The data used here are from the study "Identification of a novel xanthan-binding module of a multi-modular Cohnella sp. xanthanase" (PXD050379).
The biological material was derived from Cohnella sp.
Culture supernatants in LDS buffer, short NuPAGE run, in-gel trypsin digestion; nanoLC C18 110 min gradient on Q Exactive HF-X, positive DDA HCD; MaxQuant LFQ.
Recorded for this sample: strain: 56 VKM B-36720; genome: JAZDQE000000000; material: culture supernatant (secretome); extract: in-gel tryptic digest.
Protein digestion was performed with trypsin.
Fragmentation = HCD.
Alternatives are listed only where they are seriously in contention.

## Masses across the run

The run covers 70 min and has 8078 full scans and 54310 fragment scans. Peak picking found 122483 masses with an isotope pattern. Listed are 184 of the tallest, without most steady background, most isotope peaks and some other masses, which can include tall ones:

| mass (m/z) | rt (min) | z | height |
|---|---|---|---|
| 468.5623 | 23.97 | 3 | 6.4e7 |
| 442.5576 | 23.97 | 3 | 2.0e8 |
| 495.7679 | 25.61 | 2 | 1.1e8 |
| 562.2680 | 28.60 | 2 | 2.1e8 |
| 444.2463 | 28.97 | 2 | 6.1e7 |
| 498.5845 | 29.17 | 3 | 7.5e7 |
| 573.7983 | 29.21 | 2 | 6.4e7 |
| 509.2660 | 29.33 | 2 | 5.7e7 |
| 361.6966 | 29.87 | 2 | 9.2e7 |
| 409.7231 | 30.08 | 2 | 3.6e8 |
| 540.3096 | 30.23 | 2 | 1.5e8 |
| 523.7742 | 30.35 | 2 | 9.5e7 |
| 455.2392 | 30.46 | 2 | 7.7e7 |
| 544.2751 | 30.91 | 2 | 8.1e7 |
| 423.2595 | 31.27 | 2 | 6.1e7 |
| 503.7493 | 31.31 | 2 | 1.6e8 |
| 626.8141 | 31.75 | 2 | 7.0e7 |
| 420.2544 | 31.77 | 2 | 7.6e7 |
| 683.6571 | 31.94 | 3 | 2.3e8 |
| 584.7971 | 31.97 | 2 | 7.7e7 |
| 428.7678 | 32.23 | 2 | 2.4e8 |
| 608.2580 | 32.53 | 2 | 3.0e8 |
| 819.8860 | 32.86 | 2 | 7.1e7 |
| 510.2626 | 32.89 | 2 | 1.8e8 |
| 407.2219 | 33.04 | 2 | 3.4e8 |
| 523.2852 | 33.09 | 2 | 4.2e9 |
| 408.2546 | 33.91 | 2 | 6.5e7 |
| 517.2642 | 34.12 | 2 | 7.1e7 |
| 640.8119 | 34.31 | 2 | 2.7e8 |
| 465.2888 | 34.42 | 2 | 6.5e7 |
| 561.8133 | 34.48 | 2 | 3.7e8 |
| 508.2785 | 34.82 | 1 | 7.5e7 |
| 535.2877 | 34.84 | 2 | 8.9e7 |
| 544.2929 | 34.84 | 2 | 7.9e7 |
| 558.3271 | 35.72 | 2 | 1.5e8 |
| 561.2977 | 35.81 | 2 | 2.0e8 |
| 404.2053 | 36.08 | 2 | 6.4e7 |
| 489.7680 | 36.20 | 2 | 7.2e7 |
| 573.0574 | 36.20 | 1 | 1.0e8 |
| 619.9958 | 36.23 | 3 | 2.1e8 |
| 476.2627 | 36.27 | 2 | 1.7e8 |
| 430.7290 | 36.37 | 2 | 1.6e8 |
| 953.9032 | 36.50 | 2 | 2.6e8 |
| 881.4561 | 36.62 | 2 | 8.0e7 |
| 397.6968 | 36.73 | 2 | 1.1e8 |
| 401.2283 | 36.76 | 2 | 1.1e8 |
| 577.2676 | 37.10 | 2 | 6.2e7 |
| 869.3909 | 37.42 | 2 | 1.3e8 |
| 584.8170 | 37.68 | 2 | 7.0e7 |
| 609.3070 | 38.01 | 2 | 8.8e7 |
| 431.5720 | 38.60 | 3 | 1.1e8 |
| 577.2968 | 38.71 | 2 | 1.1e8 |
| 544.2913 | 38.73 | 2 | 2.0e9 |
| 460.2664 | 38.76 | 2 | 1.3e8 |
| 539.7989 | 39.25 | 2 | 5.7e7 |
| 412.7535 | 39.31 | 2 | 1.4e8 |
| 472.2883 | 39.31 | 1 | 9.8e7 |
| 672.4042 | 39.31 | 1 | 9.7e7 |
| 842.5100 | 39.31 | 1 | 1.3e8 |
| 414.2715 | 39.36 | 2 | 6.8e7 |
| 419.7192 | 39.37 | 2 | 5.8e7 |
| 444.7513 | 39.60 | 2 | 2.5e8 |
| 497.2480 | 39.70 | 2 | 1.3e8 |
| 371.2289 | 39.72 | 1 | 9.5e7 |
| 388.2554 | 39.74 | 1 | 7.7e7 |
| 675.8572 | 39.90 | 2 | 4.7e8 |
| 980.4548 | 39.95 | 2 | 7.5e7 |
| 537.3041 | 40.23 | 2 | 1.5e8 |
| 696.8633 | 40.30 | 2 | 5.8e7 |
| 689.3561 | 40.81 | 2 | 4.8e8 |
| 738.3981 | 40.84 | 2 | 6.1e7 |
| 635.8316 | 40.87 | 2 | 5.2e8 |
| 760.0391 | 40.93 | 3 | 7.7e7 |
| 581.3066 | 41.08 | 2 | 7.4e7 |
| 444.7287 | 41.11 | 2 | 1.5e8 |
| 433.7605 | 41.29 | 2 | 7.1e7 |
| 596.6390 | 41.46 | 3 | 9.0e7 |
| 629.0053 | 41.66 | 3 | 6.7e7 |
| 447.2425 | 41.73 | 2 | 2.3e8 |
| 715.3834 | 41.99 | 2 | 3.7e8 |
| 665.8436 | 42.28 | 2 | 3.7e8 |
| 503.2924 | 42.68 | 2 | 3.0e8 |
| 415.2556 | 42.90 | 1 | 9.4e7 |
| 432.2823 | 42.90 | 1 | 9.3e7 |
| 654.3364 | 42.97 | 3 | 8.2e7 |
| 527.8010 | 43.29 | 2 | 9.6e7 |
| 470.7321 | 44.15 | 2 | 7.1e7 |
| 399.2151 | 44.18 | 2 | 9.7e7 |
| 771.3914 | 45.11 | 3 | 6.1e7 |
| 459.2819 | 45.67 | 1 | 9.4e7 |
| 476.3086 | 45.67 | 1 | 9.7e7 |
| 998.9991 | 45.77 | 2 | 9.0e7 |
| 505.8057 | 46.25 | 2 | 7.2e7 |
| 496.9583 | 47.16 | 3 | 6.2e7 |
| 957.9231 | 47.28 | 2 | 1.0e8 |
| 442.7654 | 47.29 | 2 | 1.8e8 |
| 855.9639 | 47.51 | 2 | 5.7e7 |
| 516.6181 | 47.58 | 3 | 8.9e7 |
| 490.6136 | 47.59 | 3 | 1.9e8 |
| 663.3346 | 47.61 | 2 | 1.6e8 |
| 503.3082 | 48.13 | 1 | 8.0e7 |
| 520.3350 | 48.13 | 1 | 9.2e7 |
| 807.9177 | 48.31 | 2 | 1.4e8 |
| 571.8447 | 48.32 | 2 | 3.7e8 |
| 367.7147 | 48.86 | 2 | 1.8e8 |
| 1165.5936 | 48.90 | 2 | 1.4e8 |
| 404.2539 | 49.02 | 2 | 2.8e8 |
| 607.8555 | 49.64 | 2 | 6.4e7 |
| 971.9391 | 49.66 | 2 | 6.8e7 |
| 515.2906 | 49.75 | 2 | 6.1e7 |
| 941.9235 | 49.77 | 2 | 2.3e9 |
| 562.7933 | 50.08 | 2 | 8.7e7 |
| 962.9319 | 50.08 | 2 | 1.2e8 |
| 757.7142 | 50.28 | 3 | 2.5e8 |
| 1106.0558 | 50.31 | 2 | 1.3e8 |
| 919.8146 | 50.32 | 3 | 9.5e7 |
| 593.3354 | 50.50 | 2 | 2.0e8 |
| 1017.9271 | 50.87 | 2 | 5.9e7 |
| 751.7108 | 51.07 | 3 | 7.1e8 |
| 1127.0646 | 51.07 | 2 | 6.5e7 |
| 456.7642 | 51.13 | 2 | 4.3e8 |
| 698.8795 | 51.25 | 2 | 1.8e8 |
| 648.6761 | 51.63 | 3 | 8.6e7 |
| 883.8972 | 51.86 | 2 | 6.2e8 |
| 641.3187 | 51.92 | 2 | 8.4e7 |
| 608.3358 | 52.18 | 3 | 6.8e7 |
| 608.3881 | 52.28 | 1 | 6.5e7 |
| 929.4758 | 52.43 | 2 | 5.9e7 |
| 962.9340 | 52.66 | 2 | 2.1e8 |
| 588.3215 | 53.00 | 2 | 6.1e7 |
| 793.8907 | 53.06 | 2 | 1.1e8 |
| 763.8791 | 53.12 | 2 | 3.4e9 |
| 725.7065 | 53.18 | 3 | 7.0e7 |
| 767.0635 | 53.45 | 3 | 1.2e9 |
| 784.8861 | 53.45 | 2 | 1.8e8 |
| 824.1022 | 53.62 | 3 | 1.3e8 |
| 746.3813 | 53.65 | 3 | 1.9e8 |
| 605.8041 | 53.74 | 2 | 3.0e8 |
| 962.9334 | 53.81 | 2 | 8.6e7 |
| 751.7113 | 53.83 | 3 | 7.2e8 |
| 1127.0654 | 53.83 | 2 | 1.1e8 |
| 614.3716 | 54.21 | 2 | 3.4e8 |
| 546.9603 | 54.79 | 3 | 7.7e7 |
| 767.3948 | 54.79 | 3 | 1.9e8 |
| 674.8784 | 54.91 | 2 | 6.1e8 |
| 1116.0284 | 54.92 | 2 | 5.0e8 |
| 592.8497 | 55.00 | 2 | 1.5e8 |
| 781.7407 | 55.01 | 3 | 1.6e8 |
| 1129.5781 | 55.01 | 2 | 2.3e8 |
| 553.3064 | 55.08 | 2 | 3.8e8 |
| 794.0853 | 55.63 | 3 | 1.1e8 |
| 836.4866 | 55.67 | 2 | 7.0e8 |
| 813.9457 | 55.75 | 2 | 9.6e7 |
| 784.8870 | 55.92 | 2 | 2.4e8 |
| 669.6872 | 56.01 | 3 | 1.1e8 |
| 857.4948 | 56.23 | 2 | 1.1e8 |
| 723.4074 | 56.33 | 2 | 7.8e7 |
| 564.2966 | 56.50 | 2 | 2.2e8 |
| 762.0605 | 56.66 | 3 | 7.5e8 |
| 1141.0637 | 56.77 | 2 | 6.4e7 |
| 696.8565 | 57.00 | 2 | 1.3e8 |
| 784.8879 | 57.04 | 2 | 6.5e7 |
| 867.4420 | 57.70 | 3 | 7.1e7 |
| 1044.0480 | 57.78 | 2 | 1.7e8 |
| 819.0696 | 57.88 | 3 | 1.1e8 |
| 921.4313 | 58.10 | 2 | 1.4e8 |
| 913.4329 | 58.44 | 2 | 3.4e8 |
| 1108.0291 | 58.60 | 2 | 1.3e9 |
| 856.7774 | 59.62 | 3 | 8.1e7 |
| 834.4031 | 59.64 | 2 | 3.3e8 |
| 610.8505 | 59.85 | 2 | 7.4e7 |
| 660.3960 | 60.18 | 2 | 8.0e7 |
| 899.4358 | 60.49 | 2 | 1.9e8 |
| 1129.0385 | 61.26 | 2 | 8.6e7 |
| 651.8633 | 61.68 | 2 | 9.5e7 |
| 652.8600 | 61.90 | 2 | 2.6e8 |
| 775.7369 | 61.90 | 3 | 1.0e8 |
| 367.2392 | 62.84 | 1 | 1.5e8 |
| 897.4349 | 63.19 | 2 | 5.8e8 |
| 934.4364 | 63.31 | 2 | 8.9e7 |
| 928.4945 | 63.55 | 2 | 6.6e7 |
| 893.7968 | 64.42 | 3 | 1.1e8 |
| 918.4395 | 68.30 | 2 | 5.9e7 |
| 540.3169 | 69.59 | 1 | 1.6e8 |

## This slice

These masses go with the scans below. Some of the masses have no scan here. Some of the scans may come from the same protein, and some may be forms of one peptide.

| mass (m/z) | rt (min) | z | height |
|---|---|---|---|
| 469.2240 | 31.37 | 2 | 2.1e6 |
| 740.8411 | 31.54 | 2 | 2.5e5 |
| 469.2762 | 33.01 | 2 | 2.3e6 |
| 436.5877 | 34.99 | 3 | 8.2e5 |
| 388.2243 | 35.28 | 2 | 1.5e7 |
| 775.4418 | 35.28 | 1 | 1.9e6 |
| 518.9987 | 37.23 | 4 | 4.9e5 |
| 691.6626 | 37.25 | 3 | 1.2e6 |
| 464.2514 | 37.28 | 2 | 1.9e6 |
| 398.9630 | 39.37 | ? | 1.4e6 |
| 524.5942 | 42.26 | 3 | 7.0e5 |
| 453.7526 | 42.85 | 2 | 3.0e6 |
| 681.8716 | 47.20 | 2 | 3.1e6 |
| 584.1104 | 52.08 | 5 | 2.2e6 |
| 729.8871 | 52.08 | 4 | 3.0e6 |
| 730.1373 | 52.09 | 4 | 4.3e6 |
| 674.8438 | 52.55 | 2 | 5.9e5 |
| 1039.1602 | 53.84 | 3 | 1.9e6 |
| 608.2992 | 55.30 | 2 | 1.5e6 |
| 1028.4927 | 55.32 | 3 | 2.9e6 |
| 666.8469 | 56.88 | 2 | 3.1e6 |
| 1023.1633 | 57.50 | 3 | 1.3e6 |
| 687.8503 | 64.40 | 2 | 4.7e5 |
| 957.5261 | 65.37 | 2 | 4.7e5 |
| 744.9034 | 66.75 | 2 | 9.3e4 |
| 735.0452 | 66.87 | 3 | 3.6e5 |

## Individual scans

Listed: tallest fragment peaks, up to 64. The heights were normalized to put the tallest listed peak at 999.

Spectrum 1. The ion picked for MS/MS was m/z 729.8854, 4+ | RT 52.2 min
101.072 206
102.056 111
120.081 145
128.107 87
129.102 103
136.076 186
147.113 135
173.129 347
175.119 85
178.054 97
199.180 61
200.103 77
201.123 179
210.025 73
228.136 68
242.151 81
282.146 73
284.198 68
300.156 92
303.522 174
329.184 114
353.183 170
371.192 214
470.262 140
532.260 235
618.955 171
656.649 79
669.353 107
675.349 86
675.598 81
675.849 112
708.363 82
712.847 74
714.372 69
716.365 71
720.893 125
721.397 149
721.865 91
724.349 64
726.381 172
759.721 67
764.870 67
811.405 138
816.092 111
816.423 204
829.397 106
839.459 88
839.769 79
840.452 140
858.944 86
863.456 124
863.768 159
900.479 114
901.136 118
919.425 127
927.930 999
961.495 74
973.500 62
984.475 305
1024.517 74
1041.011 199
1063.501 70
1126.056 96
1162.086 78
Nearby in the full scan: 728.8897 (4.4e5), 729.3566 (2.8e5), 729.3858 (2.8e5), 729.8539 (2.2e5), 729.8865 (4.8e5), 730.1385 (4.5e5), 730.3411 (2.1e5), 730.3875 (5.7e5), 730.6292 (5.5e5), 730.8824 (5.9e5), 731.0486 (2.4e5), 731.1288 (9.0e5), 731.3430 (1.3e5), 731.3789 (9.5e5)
Fragment matches:
m/z 147.113: y1 +K
m/z 714.372: y6
m/z 829.397: y7 +N[Deamidated]
m/z 1063.501: y9 +PH
m/z 532.260: y9 2+
m/z 858.944: y15 2+
m/z 1024.517: y18 2+ +SMI
m/z 716.365: y19 3+ +V
m/z 816.092: y22 3+ +GLE
m/z 839.769: y23 3+ +A
m/z 863.456: y24 3+ +A
m/z 201.123: b2 +SL
m/z 329.184: b3 +Q
m/z 129.102: y1-H2O
m/z 173.129: a2
m/z 200.103: internal AAG
m/z 242.151: internal AGL
m/z 282.146: internal GLE-H2O
m/z 300.156: internal GLE
m/z 371.192: internal AGLE
m/z 101.072: Imm-Q
m/z 102.056: Imm-E
m/z 816.423: y22 3+ isotope
Potential peptides:
  SLQAAGLEVSMIKDVTPIPHN[Deamidated]GC[Carbamidomethyl]RPPK (90%)
Source protein: Small ribosomal subunit protein uS11 (rpsK, A0ABT6T9C1, Cohnella hashimotonis)

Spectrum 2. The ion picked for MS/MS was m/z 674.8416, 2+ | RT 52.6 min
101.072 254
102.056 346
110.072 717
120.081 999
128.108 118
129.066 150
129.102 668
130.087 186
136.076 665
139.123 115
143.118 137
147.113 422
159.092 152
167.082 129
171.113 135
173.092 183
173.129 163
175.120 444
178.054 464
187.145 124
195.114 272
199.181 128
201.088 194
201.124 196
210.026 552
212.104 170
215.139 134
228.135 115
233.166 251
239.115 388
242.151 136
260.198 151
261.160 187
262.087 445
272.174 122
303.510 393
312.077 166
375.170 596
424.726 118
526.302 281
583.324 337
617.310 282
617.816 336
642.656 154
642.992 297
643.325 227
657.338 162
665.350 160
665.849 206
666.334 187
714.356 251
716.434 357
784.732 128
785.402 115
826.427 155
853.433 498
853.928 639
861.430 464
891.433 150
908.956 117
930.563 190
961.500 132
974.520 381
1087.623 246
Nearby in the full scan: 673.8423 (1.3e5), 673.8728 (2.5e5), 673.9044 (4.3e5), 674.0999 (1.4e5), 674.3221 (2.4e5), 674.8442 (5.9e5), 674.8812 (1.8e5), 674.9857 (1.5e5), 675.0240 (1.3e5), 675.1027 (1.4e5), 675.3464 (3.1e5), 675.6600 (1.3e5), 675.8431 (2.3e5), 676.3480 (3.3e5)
Fragment matches:
m/z 147.113: y1 +K
m/z 526.302: y6
m/z 583.324: y7 +G
m/z 714.356: y8 +M
m/z 861.430: y9 +F
m/z 974.520: y10 +L
m/z 262.087: b2 +M[Oxidation]N
m/z 375.170: b3 +I
m/z 129.102: y1-H2O
m/z 130.087: y1-NH3
m/z 617.310: b5-H2O
m/z 665.849: precursor-H2O 2+
m/z 666.334: precursor-NH3 2+
m/z 120.081: Imm-F
Potential peptides:
  M[Oxidation]NILFMGPPGAGK (99%)
Source protein: Adenylate kinase (adk, A0ABT6TA35, Cohnella hashimotonis)

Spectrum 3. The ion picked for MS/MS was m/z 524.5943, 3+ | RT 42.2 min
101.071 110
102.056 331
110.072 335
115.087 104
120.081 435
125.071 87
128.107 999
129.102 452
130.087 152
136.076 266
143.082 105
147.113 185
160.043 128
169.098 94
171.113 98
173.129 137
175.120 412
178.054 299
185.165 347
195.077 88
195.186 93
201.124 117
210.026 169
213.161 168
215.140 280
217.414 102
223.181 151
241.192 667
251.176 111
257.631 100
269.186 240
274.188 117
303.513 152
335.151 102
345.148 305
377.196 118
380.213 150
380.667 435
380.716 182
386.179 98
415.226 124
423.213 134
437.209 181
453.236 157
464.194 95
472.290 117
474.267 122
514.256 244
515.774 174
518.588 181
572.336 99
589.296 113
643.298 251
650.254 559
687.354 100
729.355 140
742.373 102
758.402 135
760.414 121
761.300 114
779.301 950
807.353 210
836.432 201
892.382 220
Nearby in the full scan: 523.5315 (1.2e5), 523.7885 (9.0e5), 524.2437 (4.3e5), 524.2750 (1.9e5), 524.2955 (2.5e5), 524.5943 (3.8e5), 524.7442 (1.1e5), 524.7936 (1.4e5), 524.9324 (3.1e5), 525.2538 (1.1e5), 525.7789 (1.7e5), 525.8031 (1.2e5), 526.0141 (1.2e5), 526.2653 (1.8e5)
Fragment matches:
m/z 175.120: y1 +R
m/z 377.196: y3 +MA
m/z 514.256: y4 +H
m/z 257.631: y4 2+
m/z 643.298: y5 +E
m/z 742.373: y6 +V
m/z 386.179: b3 +RND
m/z 729.355: b6 +LTE
m/z 518.588: precursor-H2O 3+
m/z 102.056: Imm-E
m/z 110.072: Imm-H
Potential peptides:
  RNDLTETVEHMAR (90%)
Source protein: Chemotaxis protein CheA (KB449_14580, A0ABT6TH87, Cohnella hashimotonis)

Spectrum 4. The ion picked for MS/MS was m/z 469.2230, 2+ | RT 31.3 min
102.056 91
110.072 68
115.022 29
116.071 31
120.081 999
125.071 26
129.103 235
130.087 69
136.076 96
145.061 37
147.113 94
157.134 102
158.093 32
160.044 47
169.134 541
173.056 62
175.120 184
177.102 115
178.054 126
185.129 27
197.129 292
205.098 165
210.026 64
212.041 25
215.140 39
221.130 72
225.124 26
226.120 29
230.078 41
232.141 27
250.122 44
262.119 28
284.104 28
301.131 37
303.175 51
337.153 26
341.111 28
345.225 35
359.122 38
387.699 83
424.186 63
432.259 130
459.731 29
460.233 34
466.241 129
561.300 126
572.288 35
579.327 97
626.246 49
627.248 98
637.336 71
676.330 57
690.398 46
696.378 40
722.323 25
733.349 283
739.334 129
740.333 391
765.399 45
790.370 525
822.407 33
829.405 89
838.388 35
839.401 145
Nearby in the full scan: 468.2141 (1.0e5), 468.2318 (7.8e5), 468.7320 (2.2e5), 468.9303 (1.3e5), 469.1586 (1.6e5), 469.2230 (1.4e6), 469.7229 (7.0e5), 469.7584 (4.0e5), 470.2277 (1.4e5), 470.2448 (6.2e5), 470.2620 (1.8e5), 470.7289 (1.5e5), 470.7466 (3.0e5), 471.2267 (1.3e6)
Fragment matches:
m/z 175.120: y1 +R
m/z 303.175: y2 +Q
m/z 466.241: y3 +Y
m/z 579.327: y4 +L
m/z 765.399: y6 +GE
m/z 822.407: y7 +G
m/z 173.056: b2 +DG
m/z 230.078: b3 +G
m/z 359.122: b4 +E
m/z 158.093: y1-NH3
m/z 341.111: b4-H2O
m/z 145.061: a2
m/z 102.056: Imm-E
m/z 136.076: Imm-Y
Potential peptides:
  DGGELYQR (90%)
Source protein: a variant or close relative of Adenylate kinase (adk, A0ABT6TA35, Cohnella hashimotonis)

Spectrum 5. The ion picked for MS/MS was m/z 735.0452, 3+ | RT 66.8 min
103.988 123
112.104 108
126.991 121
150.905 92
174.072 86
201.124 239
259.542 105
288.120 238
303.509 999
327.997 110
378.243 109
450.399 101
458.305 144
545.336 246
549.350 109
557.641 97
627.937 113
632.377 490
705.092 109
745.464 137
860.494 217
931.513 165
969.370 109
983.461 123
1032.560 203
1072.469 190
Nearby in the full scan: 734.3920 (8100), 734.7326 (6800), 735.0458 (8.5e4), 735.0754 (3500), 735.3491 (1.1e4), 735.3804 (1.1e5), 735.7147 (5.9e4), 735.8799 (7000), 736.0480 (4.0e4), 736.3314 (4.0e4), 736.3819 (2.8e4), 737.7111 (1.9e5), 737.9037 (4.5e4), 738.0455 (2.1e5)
Fragment matches:
m/z 458.305: y4
m/z 545.336: y5 +S
m/z 931.513: y9
m/z 1032.560: y10 +T
m/z 1072.469: b10
m/z 201.124: a2
Potential peptides:
  EVDGEKDIDAVTADISSLLRG (90%)
Source protein: Adenylate kinase (adk, A0ABT6TA35, Cohnella hashimotonis)

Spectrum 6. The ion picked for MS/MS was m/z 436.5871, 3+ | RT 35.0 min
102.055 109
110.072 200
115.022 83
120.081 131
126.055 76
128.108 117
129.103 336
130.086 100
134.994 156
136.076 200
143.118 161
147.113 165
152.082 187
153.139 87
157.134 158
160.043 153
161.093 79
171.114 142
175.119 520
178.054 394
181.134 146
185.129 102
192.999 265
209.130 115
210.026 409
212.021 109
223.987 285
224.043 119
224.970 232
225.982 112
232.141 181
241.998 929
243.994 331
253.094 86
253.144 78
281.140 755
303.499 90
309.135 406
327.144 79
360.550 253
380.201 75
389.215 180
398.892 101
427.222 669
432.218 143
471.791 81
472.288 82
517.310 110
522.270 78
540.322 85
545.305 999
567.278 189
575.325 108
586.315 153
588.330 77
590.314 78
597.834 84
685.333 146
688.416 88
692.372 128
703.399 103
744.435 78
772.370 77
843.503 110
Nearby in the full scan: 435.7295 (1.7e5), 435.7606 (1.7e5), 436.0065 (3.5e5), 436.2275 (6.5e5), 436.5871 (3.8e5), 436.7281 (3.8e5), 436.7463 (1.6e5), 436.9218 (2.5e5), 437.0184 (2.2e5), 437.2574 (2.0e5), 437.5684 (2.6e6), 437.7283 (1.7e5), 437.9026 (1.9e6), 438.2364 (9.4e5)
Fragment matches:
m/z 175.119: y1 +R
m/z 389.215: y3 +VD
m/z 517.310: y4 +K
m/z 744.435: y6 +NL
m/z 843.503: y7 +V
m/z 471.791: y8 2+ +V
m/z 540.322: y9 2+ +H
m/z 360.550: y9 3+
m/z 597.834: y10 2+ +D
m/z 398.892: y10 3+
m/z 110.072: Imm-H
m/z 472.288: y8 2+ isotope
Potential peptides:
  IDHVVNLKVDR (90%)
Source protein: Adenylate kinase (adk, A0ABT6TA35, Cohnella hashimotonis)

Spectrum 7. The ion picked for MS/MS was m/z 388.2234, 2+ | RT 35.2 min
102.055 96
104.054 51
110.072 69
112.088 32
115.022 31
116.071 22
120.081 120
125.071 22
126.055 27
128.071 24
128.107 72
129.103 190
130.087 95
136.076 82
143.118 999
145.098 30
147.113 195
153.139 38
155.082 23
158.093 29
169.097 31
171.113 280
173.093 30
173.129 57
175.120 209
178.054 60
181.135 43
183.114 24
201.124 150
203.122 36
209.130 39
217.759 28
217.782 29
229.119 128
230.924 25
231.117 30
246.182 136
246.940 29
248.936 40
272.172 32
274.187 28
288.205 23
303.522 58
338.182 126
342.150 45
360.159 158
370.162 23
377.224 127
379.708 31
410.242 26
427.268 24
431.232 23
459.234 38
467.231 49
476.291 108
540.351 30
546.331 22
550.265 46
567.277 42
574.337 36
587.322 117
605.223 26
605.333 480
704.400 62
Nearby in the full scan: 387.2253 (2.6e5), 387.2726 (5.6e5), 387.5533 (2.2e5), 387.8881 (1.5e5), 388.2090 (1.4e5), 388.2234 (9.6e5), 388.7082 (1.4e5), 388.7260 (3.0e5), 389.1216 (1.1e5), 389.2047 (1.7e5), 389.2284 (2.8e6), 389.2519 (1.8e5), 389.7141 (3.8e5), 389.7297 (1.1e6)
Fragment matches:
m/z 147.113: y1 +K
m/z 246.182: y2 +V
m/z 377.224: y3 +M
m/z 476.291: y4 +V
m/z 605.333: y5 +E
m/z 704.400: y6 +V
m/z 171.113: b2 +AV
m/z 129.103: y1-H2O
m/z 130.087: y1-NH3
m/z 587.322: y5-H2O
m/z 143.118: a2
m/z 379.708: precursor-NH3 2+
m/z 201.124: internal VE-CO
m/z 203.122: internal VM-CO
m/z 229.119: internal VE
m/z 231.117: internal VM
m/z 342.150: internal EVM-H2O
m/z 360.159: internal EVM
m/z 102.055: Imm-E
m/z 104.054: Imm-M
Potential peptides:
  AVEVMVK (99%)
Source protein: Small ribosomal subunit protein uS11 (rpsK, A0ABT6T9C1, Cohnella hashimotonis)

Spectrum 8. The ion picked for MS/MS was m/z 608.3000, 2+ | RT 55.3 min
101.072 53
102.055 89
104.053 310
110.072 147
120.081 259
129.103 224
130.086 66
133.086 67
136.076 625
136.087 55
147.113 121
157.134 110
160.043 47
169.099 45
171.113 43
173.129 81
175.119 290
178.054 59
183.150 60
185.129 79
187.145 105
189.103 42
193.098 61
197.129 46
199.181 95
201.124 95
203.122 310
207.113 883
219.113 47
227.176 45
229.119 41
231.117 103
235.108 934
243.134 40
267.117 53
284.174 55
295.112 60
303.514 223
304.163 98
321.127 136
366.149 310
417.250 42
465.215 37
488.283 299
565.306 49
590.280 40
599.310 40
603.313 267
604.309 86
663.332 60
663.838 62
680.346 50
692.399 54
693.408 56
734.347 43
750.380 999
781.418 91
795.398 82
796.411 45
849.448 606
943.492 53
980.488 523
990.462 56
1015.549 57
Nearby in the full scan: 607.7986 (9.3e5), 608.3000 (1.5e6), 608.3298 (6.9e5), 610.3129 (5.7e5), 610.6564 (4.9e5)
Fragment matches:
m/z 175.119: y1 +R
m/z 304.163: y2 +E
m/z 417.250: y3 +L
m/z 488.283: y4 +A
m/z 603.313: y5 +D
m/z 750.380: y6 +F
m/z 849.448: y7 +V
m/z 980.488: y8 +M
m/z 235.108: b2 +AY
m/z 366.149: b3 +M
m/z 465.215: b4 +V
m/z 207.113: a2
m/z 157.134: internal AL-CO
m/z 185.129: internal AL
m/z 203.122: internal MV-CO
m/z 231.117: internal MV
m/z 243.134: internal LE
m/z 267.117: internal YM-CO
m/z 295.112: internal YM
m/z 102.055: Imm-E
m/z 104.053: Imm-M
m/z 120.081: Imm-F
m/z 136.076: Imm-Y
Potential peptides:
  AYMVFDALER via the M+1 peak (99%)
Source protein: Chemotaxis protein CheA (KB449_14580, A0ABT6TH87, Cohnella hashimotonis)

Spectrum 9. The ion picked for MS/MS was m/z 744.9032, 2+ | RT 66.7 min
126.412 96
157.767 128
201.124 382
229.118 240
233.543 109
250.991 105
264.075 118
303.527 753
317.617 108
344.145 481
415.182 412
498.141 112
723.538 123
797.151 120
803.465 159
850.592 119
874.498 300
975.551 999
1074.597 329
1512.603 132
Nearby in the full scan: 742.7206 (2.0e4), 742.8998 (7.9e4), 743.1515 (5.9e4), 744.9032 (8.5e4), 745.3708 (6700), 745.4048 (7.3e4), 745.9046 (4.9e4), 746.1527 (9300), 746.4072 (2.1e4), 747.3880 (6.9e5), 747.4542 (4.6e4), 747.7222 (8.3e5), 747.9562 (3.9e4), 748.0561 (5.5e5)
Fragment matches:
m/z 803.465: y7
m/z 874.498: y8 +A
m/z 975.551: y9 +T
m/z 229.118: b2 +DI
m/z 344.145: b3 +D
m/z 415.182: b4 +A
m/z 201.124: a2
Potential peptides:
  DIDAVTADISSLLR (90%)
Source protein: Adenylate kinase (adk, A0ABT6TA35, Cohnella hashimotonis)

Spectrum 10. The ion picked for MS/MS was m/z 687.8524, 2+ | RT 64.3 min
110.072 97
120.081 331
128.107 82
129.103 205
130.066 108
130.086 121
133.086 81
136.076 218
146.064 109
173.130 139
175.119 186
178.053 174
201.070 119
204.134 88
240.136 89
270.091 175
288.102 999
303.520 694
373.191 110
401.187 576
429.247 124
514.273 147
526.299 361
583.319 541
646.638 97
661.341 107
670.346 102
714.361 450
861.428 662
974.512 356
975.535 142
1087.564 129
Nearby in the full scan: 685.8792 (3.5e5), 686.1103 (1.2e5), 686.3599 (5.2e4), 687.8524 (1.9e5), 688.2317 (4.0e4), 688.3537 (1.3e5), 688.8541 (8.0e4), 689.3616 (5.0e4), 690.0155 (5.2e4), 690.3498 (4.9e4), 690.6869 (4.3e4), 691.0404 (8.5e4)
Relative to scan 2, this peptide measures about 26.02 Da heavier. Recurring here: scan 2's y6, y7, y8, y9 and y10. Shifted by that mass: that scan's b2 to 288.102, b3 to 401.187.
Fragment matches:
m/z 204.134: y2 +GK
m/z 429.247: y5 +PGA
m/z 526.299: y6 +P
m/z 583.319: y7 +G
m/z 714.361: y8 +M
m/z 861.428: y9 +F
m/z 974.512: y10 +L
m/z 288.102: b2 +[Acetyl]-MN
m/z 401.187: b3 +I
m/z 514.273: b4 +L
m/z 661.341: b5 +F
m/z 129.103: y1-H2O
m/z 130.086: y1-NH3
m/z 270.091: b2-H2O
m/z 146.064: a1
m/z 373.191: a3
m/z 120.081: Imm-F
Potential peptides:
  [Acetyl]-MNILFMGPPGAGK (99%)
Source protein: Adenylate kinase (adk, A0ABT6TA35, Cohnella hashimotonis)

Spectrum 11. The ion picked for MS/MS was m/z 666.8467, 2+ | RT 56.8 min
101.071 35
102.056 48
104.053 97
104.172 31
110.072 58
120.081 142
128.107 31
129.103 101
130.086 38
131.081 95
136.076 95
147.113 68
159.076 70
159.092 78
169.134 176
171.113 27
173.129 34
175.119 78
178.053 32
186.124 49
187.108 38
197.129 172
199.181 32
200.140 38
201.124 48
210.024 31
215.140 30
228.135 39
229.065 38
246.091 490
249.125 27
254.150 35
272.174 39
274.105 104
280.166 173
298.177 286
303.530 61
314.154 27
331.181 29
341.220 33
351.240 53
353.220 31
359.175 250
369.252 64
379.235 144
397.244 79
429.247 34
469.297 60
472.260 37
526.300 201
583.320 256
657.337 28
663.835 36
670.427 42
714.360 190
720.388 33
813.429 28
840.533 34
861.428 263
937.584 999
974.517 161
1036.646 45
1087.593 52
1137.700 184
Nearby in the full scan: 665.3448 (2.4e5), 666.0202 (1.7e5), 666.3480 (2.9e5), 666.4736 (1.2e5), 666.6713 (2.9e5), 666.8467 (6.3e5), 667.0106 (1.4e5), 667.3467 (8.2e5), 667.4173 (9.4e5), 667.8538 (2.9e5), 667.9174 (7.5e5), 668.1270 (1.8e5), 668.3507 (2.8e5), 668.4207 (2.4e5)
Relative to scan 2, the neutral mass is about 15.99 Da lighter. Shared peaks include scan 2's y1, y6, y7, y8, y9 and y10. Moved by the same mass: that scan's b2 to 246.091, b3 to 359.175.
Fragment matches:
m/z 147.113: y1 +K
m/z 429.247: y5
m/z 526.300: y6 +P
m/z 583.320: y7 +G
m/z 714.360: y8 +M
m/z 861.428: y9 +F
m/z 974.517: y10 +L
m/z 1087.593: y11 +I
m/z 246.091: b2 +MN
m/z 359.175: b3 +I
m/z 472.260: b4 +L
m/z 129.103: y1-H2O
m/z 130.086: y1-NH3
m/z 186.124: y2-H2O
m/z 187.108: y2-NH3
m/z 229.065: b2-NH3
m/z 331.181: a3
m/z 341.220: internal NIL
m/z 104.053: Imm-M
m/z 120.081: Imm-F
Potential peptides:
  MNILFMGPPGAGK (99%)
Source protein: Adenylate kinase (adk, A0ABT6TA35, Cohnella hashimotonis)

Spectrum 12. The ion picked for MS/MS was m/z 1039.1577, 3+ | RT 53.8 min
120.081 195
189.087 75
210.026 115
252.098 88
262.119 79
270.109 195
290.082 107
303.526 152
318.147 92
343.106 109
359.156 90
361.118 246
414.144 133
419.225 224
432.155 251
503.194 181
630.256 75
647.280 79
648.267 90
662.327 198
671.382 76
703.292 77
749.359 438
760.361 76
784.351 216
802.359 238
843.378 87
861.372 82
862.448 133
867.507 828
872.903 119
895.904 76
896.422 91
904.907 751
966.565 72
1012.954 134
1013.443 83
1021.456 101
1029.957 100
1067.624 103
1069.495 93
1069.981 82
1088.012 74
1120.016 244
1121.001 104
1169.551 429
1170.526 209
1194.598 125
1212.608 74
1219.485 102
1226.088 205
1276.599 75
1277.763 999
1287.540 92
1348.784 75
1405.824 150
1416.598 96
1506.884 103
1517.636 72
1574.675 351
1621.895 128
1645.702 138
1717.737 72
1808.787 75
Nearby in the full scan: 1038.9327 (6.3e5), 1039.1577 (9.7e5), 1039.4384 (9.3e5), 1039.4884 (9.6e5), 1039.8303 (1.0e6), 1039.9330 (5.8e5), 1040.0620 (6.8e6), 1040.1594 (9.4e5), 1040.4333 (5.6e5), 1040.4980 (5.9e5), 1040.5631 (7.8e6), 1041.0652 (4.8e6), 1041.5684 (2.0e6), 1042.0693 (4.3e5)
Fragment matches:
m/z 843.378: y8
m/z 1219.485: y11 +SW[Dioxidation]A
m/z 1574.675: y15
m/z 1808.787: y17 +PH
m/z 904.907: y17 2+
m/z 1012.954: y19 2+ +TD
m/z 1069.495: y20 2+ +I
m/z 1120.016: y21 2+ +T
m/z 1169.551: y22 2+ +V
m/z 1226.088: y23 2+ +I
m/z 1276.599: y24 2+ +T
m/z 189.087: b2 +ST
m/z 872.903: y17-CH4SO 2+
m/z 895.904: y17-H2O 2+
m/z 1088.012: y21-CH4SO 2+
m/z 318.147: b3-H2O
m/z 647.280: b6-H2O
m/z 648.267: b6-NH3
m/z 760.361: b7-H2O
m/z 120.081: Imm-F
Potential peptides:
  STFNNTIVTITDPHGNAISW[Dioxidation]ASSGNM[Oxidation]GFK (30%)
Source protein: Small ribosomal subunit protein uS11 (rpsK, A0ABT6T9C1, Cohnella hashimotonis), if the peptide is right

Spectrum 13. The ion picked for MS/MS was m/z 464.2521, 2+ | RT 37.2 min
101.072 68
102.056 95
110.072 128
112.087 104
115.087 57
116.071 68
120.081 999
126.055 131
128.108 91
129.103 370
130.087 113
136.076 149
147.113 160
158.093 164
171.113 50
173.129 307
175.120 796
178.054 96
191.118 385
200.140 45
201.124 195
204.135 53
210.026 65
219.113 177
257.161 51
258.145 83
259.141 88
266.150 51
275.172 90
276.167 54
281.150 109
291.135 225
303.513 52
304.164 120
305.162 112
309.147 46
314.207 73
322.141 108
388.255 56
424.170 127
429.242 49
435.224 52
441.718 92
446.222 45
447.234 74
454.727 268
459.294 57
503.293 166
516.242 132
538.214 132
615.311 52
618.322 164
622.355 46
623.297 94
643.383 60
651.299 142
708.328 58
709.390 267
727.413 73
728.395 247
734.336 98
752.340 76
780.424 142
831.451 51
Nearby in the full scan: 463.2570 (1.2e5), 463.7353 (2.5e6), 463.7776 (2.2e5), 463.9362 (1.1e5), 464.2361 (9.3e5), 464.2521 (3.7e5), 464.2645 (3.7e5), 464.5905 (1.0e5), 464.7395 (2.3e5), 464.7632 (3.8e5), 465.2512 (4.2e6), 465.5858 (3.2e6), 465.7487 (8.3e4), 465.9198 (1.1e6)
Fragment matches:
m/z 147.113: y1 +K
m/z 275.172: y2 +Q
m/z 388.255: y3 +L
m/z 459.294: y4 +A
m/z 622.355: y5 +Y
m/z 709.390: y6 +S
m/z 780.424: y7 +A
m/z 219.113: b2 +FA
m/z 129.103: y1-H2O
m/z 130.087: y1-NH3
m/z 257.161: y2-H2O
m/z 258.145: y2-NH3
m/z 191.118: a2
m/z 322.141: internal ASY
m/z 435.224: internal SYAL
m/z 101.072: Imm-Q
m/z 120.081: Imm-F
m/z 136.076: Imm-Y
Potential peptides:
  FASYALQK (99%)
Source protein: Copper amine oxidase N-terminal domain-containing protein (KB449_35735, A0ABT6TX08, Cohnella hashimotonis)

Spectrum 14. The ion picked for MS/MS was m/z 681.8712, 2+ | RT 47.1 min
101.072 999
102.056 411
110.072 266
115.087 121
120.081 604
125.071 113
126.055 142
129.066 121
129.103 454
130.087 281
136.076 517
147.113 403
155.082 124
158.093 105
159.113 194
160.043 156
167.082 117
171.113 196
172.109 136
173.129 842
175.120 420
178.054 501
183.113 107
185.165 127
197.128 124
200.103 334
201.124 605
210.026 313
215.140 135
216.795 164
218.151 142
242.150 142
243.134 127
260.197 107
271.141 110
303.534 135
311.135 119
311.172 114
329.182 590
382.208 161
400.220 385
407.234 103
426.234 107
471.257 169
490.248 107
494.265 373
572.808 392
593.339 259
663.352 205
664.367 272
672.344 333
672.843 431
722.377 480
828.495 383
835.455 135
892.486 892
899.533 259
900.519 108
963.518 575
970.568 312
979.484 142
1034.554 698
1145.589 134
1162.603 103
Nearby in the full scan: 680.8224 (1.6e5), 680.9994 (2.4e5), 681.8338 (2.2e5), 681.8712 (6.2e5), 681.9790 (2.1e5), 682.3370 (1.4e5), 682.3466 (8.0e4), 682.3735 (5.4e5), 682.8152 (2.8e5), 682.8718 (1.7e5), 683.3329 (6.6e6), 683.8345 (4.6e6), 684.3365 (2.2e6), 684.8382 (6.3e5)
Against scan 1, this peptide measures about 1553.78 Da lighter. Shared peaks include that scan's b2, b3 and y1.
Fragment matches:
m/z 147.113: y1 +K
m/z 260.197: y2 +I
m/z 407.234: y3 +M[Oxidation]
m/z 494.265: y4 +S
m/z 593.339: y5 +V
m/z 722.377: y6 +E
m/z 835.455: y7 +L
m/z 892.486: y8 +G
m/z 963.518: y9 +A
m/z 1034.554: y10 +A
m/z 201.124: b2 +SL
m/z 329.182: b3 +Q
m/z 400.220: b4 +A
m/z 471.257: b5 +A
m/z 129.103: y1-H2O
m/z 130.087: y1-NH3
m/z 1145.589: y11-NH3
m/z 572.808: y11-H2O 2+
m/z 183.113: b2-H2O
m/z 311.172: b3-H2O
m/z 382.208: b4-H2O
m/z 173.129: a2
m/z 129.066: internal AG
m/z 171.113: internal GL
m/z 172.109: internal QA-CO
m/z 200.103: internal QA
m/z 215.140: internal LE-CO
m/z 242.150: internal LQ
m/z 243.134: internal LE
m/z 271.141: internal QAA
m/z 101.072: Imm-Q
m/z 102.056: Imm-E
Potential peptides:
  SLQAAGLEVSM[Oxidation]IK (99%)
Source protein: Small ribosomal subunit protein uS11 (rpsK, A0ABT6T9C1, Cohnella hashimotonis)

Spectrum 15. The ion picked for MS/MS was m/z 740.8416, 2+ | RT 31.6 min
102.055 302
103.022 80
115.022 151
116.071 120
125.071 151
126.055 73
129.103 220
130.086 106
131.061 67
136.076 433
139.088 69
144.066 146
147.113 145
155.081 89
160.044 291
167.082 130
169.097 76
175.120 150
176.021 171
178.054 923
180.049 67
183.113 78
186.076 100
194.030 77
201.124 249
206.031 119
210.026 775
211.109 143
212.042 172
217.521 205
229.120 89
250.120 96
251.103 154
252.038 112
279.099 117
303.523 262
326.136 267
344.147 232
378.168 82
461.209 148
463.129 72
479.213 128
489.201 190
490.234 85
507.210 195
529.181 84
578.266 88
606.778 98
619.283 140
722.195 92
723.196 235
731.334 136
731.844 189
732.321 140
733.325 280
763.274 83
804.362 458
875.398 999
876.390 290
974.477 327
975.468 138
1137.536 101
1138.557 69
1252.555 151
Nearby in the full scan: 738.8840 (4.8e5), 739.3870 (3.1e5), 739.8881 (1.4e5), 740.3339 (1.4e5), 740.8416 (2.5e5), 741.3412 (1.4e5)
Fragment matches:
m/z 175.120: y1 +R
m/z 490.234: y4 +NSN
m/z 619.283: y5 +E
m/z 733.325: y6 +N
m/z 804.362: y7 +A
m/z 875.398: y8 +A
m/z 974.477: y9 +V
m/z 1137.536: y10 +Y
m/z 1252.555: y11 +D
m/z 229.120: b2 +EV
m/z 344.147: b3 +D
m/z 507.210: b4 +Y
m/z 211.109: b2-H2O
m/z 326.136: b3-H2O
m/z 489.201: b4-H2O
m/z 102.055: a1
m/z 201.124: a2
m/z 479.213: a4
m/z 731.844: precursor-H2O 2+
m/z 732.321: precursor-NH3 2+
m/z 251.103: internal DY-CO
m/z 279.099: internal DY
m/z 378.168: internal VDY
m/z 136.076: Imm-Y
Potential peptides:
  EVDYVAANENSNR (99%)
Source protein: Ribbon-helix-helix protein, CopG family (KB449_20665, A0ABT6TNI4, Cohnella hashimotonis)

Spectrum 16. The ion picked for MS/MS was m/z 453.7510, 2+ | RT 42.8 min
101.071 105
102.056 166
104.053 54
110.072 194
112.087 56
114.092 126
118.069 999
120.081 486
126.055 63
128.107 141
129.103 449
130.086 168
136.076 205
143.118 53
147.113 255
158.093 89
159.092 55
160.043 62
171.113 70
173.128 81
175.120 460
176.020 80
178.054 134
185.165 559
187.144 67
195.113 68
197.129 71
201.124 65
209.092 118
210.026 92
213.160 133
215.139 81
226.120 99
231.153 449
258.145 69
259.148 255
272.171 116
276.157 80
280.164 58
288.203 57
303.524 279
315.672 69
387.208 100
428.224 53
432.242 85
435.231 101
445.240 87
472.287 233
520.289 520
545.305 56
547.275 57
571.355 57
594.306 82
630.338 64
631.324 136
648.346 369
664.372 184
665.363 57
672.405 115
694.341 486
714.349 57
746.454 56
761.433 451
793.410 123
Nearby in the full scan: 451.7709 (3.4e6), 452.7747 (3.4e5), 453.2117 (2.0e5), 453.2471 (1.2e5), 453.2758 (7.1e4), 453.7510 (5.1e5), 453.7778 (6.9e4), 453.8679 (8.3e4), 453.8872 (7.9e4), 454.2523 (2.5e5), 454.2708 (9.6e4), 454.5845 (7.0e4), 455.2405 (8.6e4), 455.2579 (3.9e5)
Fragment matches:
m/z 147.113: y1 +K
m/z 276.157: y2 +E
m/z 432.242: y4 +GV
m/z 547.275: y5 +D
m/z 694.341: y6 +F
m/z 793.410: y7 +V
m/z 213.160: b2 +LV
m/z 129.103: y1-H2O
m/z 130.086: y1-NH3
m/z 258.145: y2-H2O
m/z 185.165: a2
m/z 445.240: precursor-NH3 2+
m/z 102.056: Imm-E
m/z 120.081: Imm-F
Potential peptides:
  LVFDGVEK (95%)
Source protein: Copper amine oxidase N-terminal domain-containing protein (KB449_35735, A0ABT6TX08, Cohnella hashimotonis)

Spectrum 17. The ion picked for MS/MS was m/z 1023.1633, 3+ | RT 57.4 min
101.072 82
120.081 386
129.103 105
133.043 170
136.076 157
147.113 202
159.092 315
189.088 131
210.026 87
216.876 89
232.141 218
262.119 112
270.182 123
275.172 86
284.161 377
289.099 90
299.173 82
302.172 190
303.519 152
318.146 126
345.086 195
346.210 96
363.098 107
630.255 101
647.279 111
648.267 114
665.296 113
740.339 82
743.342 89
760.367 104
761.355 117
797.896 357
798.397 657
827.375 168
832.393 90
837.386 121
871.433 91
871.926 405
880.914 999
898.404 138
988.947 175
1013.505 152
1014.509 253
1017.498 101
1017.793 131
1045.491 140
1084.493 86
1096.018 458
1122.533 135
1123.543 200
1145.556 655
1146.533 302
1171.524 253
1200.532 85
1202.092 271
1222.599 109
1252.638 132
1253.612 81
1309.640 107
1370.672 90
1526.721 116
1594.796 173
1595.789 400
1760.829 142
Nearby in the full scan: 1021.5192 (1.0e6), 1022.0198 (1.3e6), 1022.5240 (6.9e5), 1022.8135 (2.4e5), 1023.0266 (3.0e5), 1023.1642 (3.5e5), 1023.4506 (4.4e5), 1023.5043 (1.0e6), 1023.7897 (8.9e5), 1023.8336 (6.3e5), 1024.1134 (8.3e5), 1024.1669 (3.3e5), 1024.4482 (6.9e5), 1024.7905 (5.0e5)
Fragment matches:
m/z 147.113: y1 +K
m/z 740.339: y7
m/z 827.375: y8 +S
m/z 898.404: y9 +A
m/z 1084.493: y10 +W
m/z 1171.524: y11 +S
m/z 1526.721: y15
m/z 832.393: y16 2+ +H
m/z 1760.829: y17 +P
m/z 880.914: y17 2+
m/z 988.947: y19 2+ +TD
m/z 1045.491: y20 2+ +I
m/z 1096.018: y21 2+ +T
m/z 1145.556: y22 2+ +V
m/z 1202.092: y23 2+ +I
m/z 1252.638: y24 2+ +T
m/z 1309.640: y25 2+ +N
m/z 189.088: b2 +ST
m/z 665.296: b6
m/z 129.103: y1-H2O
m/z 318.146: b3-H2O
m/z 647.279: b6-H2O
m/z 648.267: b6-NH3
m/z 760.367: b7-H2O
m/z 761.355: b7-NH3
m/z 1017.498: precursor-NH3 3+
m/z 262.119: internal FN
m/z 299.173: internal NAI
m/z 120.081: Imm-F
m/z 159.092: Imm-W
Potential peptides:
  STFNNTIVTITDPHGNAISWASSGNMGFK (99%)
Source protein: Small ribosomal subunit protein uS11 (rpsK, A0ABT6T9C1, Cohnella hashimotonis)

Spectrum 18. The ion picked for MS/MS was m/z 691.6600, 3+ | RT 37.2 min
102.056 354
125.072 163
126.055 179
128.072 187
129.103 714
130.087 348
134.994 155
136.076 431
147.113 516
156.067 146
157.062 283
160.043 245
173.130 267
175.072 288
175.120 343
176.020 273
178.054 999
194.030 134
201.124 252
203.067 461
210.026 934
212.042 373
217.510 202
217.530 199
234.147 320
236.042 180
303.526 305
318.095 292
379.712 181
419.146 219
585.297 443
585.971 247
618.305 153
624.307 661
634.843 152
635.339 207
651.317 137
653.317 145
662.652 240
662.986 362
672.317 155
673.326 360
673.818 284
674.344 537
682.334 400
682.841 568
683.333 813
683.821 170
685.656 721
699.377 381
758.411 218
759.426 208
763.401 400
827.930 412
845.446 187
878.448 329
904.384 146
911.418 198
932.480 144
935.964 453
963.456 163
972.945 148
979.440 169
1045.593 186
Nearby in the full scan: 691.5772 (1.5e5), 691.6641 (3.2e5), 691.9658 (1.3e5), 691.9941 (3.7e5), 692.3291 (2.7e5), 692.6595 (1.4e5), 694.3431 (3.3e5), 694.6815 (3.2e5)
Fragment matches:
m/z 147.113: y1 +K
m/z 234.147: y2 +S
m/z 585.297: y10 2+
m/z 634.843: y11 2+ +V
m/z 763.401: y13 2+ +EK
m/z 827.930: y14 2+ +E
m/z 878.448: y15 2+ +T
m/z 585.971: y15 3+
m/z 935.964: y16 2+ +D
m/z 624.307: y16 3+
m/z 662.652: y17 3+ +D
m/z 203.067: b2 +SD
m/z 318.095: b3 +D
m/z 419.146: b4 +T
m/z 904.384: b8
m/z 129.103: y1-H2O
m/z 130.087: y1-NH3
m/z 911.418: b16-H2O 2+
m/z 175.072: a2
m/z 685.656: precursor-H2O 3+
m/z 102.056: Imm-E
m/z 136.076: Imm-Y
m/z 662.986: y17 3+ isotope
Potential peptides:
  SDDTEEKVGTRLDEYTSK (90%)
Source protein: Adenylate kinase (adk, A0ABT6TA35, Cohnella hashimotonis)

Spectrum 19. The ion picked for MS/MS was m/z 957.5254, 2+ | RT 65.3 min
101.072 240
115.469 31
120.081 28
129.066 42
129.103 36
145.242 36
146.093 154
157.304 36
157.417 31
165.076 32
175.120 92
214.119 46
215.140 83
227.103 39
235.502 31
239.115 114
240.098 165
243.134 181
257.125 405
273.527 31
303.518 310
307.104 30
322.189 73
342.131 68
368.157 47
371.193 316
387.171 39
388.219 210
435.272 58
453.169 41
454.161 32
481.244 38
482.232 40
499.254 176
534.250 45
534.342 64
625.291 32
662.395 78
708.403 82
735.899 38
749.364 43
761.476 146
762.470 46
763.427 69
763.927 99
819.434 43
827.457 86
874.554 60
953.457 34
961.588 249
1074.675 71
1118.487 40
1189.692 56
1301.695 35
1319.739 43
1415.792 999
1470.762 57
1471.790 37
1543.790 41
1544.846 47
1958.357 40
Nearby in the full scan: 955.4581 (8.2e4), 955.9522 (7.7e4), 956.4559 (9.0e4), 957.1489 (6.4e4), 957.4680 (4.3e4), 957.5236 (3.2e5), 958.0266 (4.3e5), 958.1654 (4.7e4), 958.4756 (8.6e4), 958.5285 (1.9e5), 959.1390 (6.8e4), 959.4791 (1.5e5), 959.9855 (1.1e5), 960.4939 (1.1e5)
Fragment matches:
m/z 175.120: y1 +R
m/z 322.189: y2 +F
m/z 435.272: y3 +I
m/z 534.342: y4 +V
m/z 662.395: y5 +Q
m/z 761.476: y6 +V
m/z 874.554: y7 +I
m/z 961.588: y8 +S
m/z 1074.675: y9 +I
m/z 1189.692: y10 +D
m/z 1415.792: y12 +PE
m/z 708.403: y12 2+
m/z 243.134: b2 +LE
m/z 371.193: b3 +Q
m/z 499.254: b4 +Q
m/z 953.457: b8
m/z 1301.695: y11-NH3
m/z 763.427: y13-H2O 2+
m/z 763.927: y13-NH3 2+
m/z 827.457: y14-H2O 2+
m/z 481.244: b4-H2O
m/z 482.232: b4-NH3
m/z 215.140: a2
m/z 227.103: internal PE
m/z 257.125: internal QQ
m/z 342.131: internal PED
m/z 101.072: Imm-Q
m/z 120.081: Imm-F
Potential peptides:
  LEQQPEDISIVQVIFR (99%)
Source protein: Chemotaxis protein CheA (KB449_14580, A0ABT6TH87, Cohnella hashimotonis)

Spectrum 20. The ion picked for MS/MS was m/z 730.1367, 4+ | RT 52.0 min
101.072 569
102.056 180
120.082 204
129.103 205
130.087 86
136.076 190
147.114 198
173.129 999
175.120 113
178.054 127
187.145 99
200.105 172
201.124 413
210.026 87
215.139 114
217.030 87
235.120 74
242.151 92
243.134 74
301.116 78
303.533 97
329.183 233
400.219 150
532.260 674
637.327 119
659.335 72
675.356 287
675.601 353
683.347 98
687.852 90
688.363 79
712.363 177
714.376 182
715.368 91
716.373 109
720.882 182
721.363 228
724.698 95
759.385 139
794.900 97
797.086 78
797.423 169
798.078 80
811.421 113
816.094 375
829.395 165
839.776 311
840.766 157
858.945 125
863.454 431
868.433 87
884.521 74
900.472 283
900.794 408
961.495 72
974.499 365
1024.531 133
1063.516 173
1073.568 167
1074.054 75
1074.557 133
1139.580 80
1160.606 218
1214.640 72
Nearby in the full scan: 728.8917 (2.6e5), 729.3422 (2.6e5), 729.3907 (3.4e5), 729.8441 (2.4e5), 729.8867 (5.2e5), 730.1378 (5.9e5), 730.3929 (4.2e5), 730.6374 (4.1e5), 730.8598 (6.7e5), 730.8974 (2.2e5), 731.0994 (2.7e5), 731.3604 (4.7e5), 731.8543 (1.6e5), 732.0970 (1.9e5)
Fragment matches:
m/z 147.114: y1 +K
m/z 714.376: y6
m/z 829.395: y7 +N[Deamidated]
m/z 1063.516: y9 +PH
m/z 532.260: y9 2+
m/z 637.327: y11 2+ +PI
m/z 687.852: y12 2+ +T
m/z 794.900: y14 2+ +DV
m/z 858.945: y15 2+ +K
m/z 1024.531: y18 2+ +SMI
m/z 683.347: y18 3+
m/z 1074.054: y19 2+ +V
m/z 716.373: y19 3+
m/z 759.385: y20 3+ +E
m/z 797.086: y21 3+ +L
m/z 816.094: y22 3+ +G
m/z 839.776: y23 3+ +A
m/z 863.454: y24 3+ +A
m/z 201.124: b2 +SL
m/z 329.183: b3 +Q
m/z 400.219: b4 +A
m/z 129.103: y1-H2O
m/z 130.087: y1-NH3
m/z 1214.640: y22-H2O 2+
m/z 173.129: a2
m/z 200.105: internal QA
m/z 215.139: internal LE-CO
m/z 235.120: internal PH
m/z 242.151: internal LQ
m/z 243.134: internal LE
m/z 101.072: Imm-Q
m/z 102.056: Imm-E
m/z 797.423: y21 3+ isotope
m/z 1074.557: y19 2+ isotope
Potential peptides:
  SLQAAGLEVSMIKDVTPIPHN[Deamidated]GC[Carbamidomethyl]RPPK via the M+1 peak (90%)
Source protein: Small ribosomal subunit protein uS11 (rpsK, A0ABT6T9C1, Cohnella hashimotonis)

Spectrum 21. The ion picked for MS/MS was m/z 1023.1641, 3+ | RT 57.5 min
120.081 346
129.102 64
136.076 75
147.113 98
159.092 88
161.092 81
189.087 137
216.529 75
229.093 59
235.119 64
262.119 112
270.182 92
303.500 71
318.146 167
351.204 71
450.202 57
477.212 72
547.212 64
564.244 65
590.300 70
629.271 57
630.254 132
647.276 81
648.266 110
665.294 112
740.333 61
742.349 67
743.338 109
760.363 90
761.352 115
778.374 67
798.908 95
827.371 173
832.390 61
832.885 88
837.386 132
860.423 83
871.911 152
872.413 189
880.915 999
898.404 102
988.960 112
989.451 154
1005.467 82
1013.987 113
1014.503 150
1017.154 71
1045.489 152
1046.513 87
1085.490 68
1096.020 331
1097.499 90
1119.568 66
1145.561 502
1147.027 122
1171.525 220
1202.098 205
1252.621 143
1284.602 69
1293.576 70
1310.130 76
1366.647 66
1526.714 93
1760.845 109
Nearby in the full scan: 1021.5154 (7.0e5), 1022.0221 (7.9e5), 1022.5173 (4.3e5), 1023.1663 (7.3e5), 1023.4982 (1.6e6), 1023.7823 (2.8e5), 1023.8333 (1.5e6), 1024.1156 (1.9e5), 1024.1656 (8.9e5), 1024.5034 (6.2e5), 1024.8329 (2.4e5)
The same precursor as scan 17 and at about the same time. Recurring here: that scan's y17, y17 2+, y19 2+, y20 2+, y21 2+, y22 2+, y23 2+ and y24 2+.
Fragment matches:
m/z 147.113: y1 +K
m/z 351.204: y3 +GF
m/z 740.333: y7
m/z 827.371: y8 +S
m/z 898.404: y9 +A
m/z 1171.525: y11 +SW
m/z 1284.602: y12 +I
m/z 1526.714: y15 +GNA
m/z 832.390: y16 2+ +H
m/z 1760.845: y17 +P
m/z 880.915: y17 2+
m/z 988.960: y19 2+ +TD
m/z 1045.489: y20 2+ +I
m/z 1096.020: y21 2+ +T
m/z 1145.561: y22 2+ +V
m/z 1202.098: y23 2+ +I
m/z 1252.621: y24 2+ +T
m/z 1366.647: y26 2+ +NN
m/z 189.087: b2 +ST
m/z 450.202: b4 +FN
m/z 564.244: b5 +N
m/z 665.294: b6 +T
m/z 778.374: b7 +I
m/z 129.102: y1-H2O
m/z 871.911: y17-H2O 2+
m/z 872.413: y17-NH3 2+
m/z 318.146: b3-H2O
m/z 547.212: b5-NH3
m/z 647.276: b6-H2O
m/z 648.266: b6-NH3
m/z 760.363: b7-H2O
m/z 761.352: b7-NH3
m/z 860.423: b8-NH3
m/z 161.092: a2
m/z 1017.154: precursor-H2O 3+
m/z 229.093: internal NN
m/z 235.119: internal PH
m/z 262.119: internal FN
m/z 477.212: internal TFNN
m/z 120.081: Imm-F
m/z 159.092: Imm-W
m/z 832.885: y16 2+ isotope
Potential peptides:
  STFNNTIVTITDPHGNAISWASSGNMGFK (99%)
Source protein: Small ribosomal subunit protein uS11 (rpsK, A0ABT6T9C1, Cohnella hashimotonis)

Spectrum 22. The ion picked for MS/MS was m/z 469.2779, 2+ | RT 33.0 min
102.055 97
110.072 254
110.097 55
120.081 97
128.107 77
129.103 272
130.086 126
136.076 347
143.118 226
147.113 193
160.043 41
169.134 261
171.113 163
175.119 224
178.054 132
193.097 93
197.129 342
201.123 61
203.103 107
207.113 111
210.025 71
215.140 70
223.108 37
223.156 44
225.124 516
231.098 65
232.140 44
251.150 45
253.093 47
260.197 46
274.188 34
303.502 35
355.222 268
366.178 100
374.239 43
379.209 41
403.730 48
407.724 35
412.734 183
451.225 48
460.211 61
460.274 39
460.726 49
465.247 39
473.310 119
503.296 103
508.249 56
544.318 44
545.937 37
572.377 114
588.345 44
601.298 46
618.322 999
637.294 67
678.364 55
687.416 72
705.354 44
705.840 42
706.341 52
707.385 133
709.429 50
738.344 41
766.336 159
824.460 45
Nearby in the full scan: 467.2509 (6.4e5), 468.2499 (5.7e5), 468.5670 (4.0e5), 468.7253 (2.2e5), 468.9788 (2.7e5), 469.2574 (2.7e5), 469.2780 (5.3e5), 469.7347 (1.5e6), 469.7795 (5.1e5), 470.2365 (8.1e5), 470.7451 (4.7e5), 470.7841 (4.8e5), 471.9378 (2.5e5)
Relative to scan 6, this peptide measures about 370.20 Da lighter. Shifted by that mass, divided by the ion's charge: scan 6's y4 to 147.113 (y1 here), y6 to 374.239 (y3 here), y7 to 473.310 (y4 here), y9 2+ to 355.222 (y6 2+ here), y10 2+ to 412.734 (y7 2+ here).
Fragment matches:
m/z 147.113: y1 +K
m/z 260.197: y2 +L
m/z 374.239: y3 +N
m/z 473.310: y4 +V
m/z 572.377: y5 +V
m/z 709.429: y6 +H
m/z 355.222: y6 2+
m/z 824.460: y7 +D
m/z 412.734: y7 2+
m/z 366.178: b3 +IDH
m/z 465.247: b4 +V
m/z 678.364: b6 +VN
m/z 129.103: y1-H2O
m/z 130.086: y1-NH3
m/z 403.730: y7-H2O 2+
m/z 201.123: a2
m/z 460.274: precursor-H2O 2+
m/z 110.072: Imm-H
Potential peptides:
  IDHVVNLK (99%)
Source protein: Adenylate kinase (adk, A0ABT6TA35, Cohnella hashimotonis)

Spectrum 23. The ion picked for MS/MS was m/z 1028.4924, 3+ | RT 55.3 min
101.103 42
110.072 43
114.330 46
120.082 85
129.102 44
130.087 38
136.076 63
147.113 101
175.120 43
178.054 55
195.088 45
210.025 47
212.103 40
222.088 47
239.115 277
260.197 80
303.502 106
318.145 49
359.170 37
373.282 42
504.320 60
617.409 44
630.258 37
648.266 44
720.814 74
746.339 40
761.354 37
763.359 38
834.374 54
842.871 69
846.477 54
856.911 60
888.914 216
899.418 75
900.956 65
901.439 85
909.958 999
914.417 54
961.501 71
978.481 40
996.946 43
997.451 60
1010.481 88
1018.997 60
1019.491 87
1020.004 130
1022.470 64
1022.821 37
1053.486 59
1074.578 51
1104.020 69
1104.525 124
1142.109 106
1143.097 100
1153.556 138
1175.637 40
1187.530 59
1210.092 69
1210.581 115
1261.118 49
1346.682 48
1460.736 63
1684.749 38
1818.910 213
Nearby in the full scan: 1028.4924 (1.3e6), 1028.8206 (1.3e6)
Relative to scan 21, this peptide measures about 15.98 Da heavier. Recurring here: that scan's y1. Shifted by that mass, divided by the ion's charge: that scan's y11 to 1187.530, y17 2+ to 888.914, y19 2+ to 996.946, y20 2+ to 1053.486, y21 2+ to 1104.020.
Fragment matches:
m/z 147.113: y1 +K
m/z 914.417: y9
m/z 1187.530: y11 +SW
m/z 888.914: y17 2+
m/z 996.946: y19 2+ +TD
m/z 1053.486: y20 2+ +I
m/z 1104.020: y21 2+ +T
m/z 1153.556: y22 2+ +V
m/z 1210.092: y23 2+ +I
m/z 978.481: b9
m/z 856.911: b16 2+
m/z 129.102: y1-H2O
m/z 130.087: y1-NH3
m/z 318.145: b3-H2O
m/z 648.266: b6-NH3
m/z 761.354: b7-NH3
m/z 1022.470: precursor-H2O 3+
m/z 1022.821: precursor-NH3 3+
m/z 110.072: Imm-H
m/z 120.082: Imm-F
m/z 997.451: y19 2+ isotope
m/z 1104.525: y21 2+ isotope
Potential peptides:
  STFNNTIVTITDPHGNAISWASSGNM[Oxidation]GFK (90%)
Source protein: Small ribosomal subunit protein uS11 (rpsK, A0ABT6T9C1, Cohnella hashimotonis)

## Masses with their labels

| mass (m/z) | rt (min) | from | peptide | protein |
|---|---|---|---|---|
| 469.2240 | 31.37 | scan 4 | DGGELYQR | a variant or close relative of adk |
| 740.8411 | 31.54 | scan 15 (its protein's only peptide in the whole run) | EVDYVAANENSNR | Ribbon-helix-helix protein, CopG family (A0ABT6TNI4) (rests on one peptide) |
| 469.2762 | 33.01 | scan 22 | IDHVVNLK | adk |
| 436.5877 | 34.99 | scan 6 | IDHVVNLKVDR | adk |
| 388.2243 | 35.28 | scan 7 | AVEVMVK | rpsK |
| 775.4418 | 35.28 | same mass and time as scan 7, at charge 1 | AVEVMVK | rpsK |
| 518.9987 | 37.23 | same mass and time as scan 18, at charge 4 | SDDTEEKVGTRLDEYTSK | adk |
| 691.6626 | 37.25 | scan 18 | SDDTEEKVGTRLDEYTSK | adk |
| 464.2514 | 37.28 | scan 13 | FASYALQK | Copper amine oxidase N-terminal domain-containing protein (A0ABT6TX08) |
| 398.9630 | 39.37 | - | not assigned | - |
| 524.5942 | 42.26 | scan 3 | RNDLTETVEHMAR | Chemotaxis protein CheA (A0ABT6TH87) |
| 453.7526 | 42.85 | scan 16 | LVFDGVEK | Copper amine oxidase N-terminal domain-containing protein (A0ABT6TX08) |
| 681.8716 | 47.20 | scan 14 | SLQAAGLEVSM[Oxidation]IK | rpsK |
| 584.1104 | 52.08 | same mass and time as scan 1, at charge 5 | SLQAAGLEVSMIKDVTPIPHN[Deamidated]GC[Carbamidomethyl]RPPK | rpsK |
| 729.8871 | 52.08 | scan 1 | SLQAAGLEVSMIKDVTPIPHN[Deamidated]GC[Carbamidomethyl]RPPK | rpsK |
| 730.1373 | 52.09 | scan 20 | SLQAAGLEVSMIKDVTPIPHN[Deamidated]GC[Carbamidomethyl]RPPK via the M+1 peak | rpsK |
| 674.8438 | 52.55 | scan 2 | M[Oxidation]NILFMGPPGAGK | adk |
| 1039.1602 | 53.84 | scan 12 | STFNNTIVTITDPHGNAISW[Dioxidation]ASSGNM[Oxidation]GFK (only a guess) | rpsK, if the peptide is right |
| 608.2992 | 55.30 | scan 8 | AYMVFDALER via the M+1 peak | Chemotaxis protein CheA (A0ABT6TH87) |
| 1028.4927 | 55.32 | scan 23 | STFNNTIVTITDPHGNAISWASSGNM[Oxidation]GFK | rpsK |
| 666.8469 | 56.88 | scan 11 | MNILFMGPPGAGK | adk |
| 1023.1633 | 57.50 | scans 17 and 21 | STFNNTIVTITDPHGNAISWASSGNMGFK | rpsK |
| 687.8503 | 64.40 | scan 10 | [Acetyl]-MNILFMGPPGAGK | adk |
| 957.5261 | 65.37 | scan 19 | LEQQPEDISIVQVIFR | Chemotaxis protein CheA (A0ABT6TH87) |
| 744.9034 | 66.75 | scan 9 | DIDAVTADISSLLR | adk |
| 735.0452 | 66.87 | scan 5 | EVDGEKDIDAVTADISSLLRG | adk |

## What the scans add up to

- Scans 1, 7, 14, 17, 20, 21 and 23: 4 peptides of Small ribosomal subunit protein uS11 (rpsK, A0ABT6T9C1, Cohnella hashimotonis). These scans cover residues 28-56, 84-90 and 102-128 of its 132 residues. Scan 12 may belong here too.
- Scans 2, 4, 5, 6, 9, 10, 11, 18 and 22: 7 peptides of Adenylate kinase (adk, A0ABT6TA35, Cohnella hashimotonis) or of its close relatives.
- Scans 3, 8 and 19: 3 peptides of Chemotaxis protein CheA (KB449_14580, A0ABT6TH87, Cohnella hashimotonis). These scans cover residues 28-43, 192-201 and 343-355 of its 688 residues.
- Scans 13 and 16: 2 peptides of Copper amine oxidase N-terminal domain-containing protein (KB449_35735, A0ABT6TX08, Cohnella hashimotonis). These scans cover residues 68-75 and 129-136 of its 328 residues.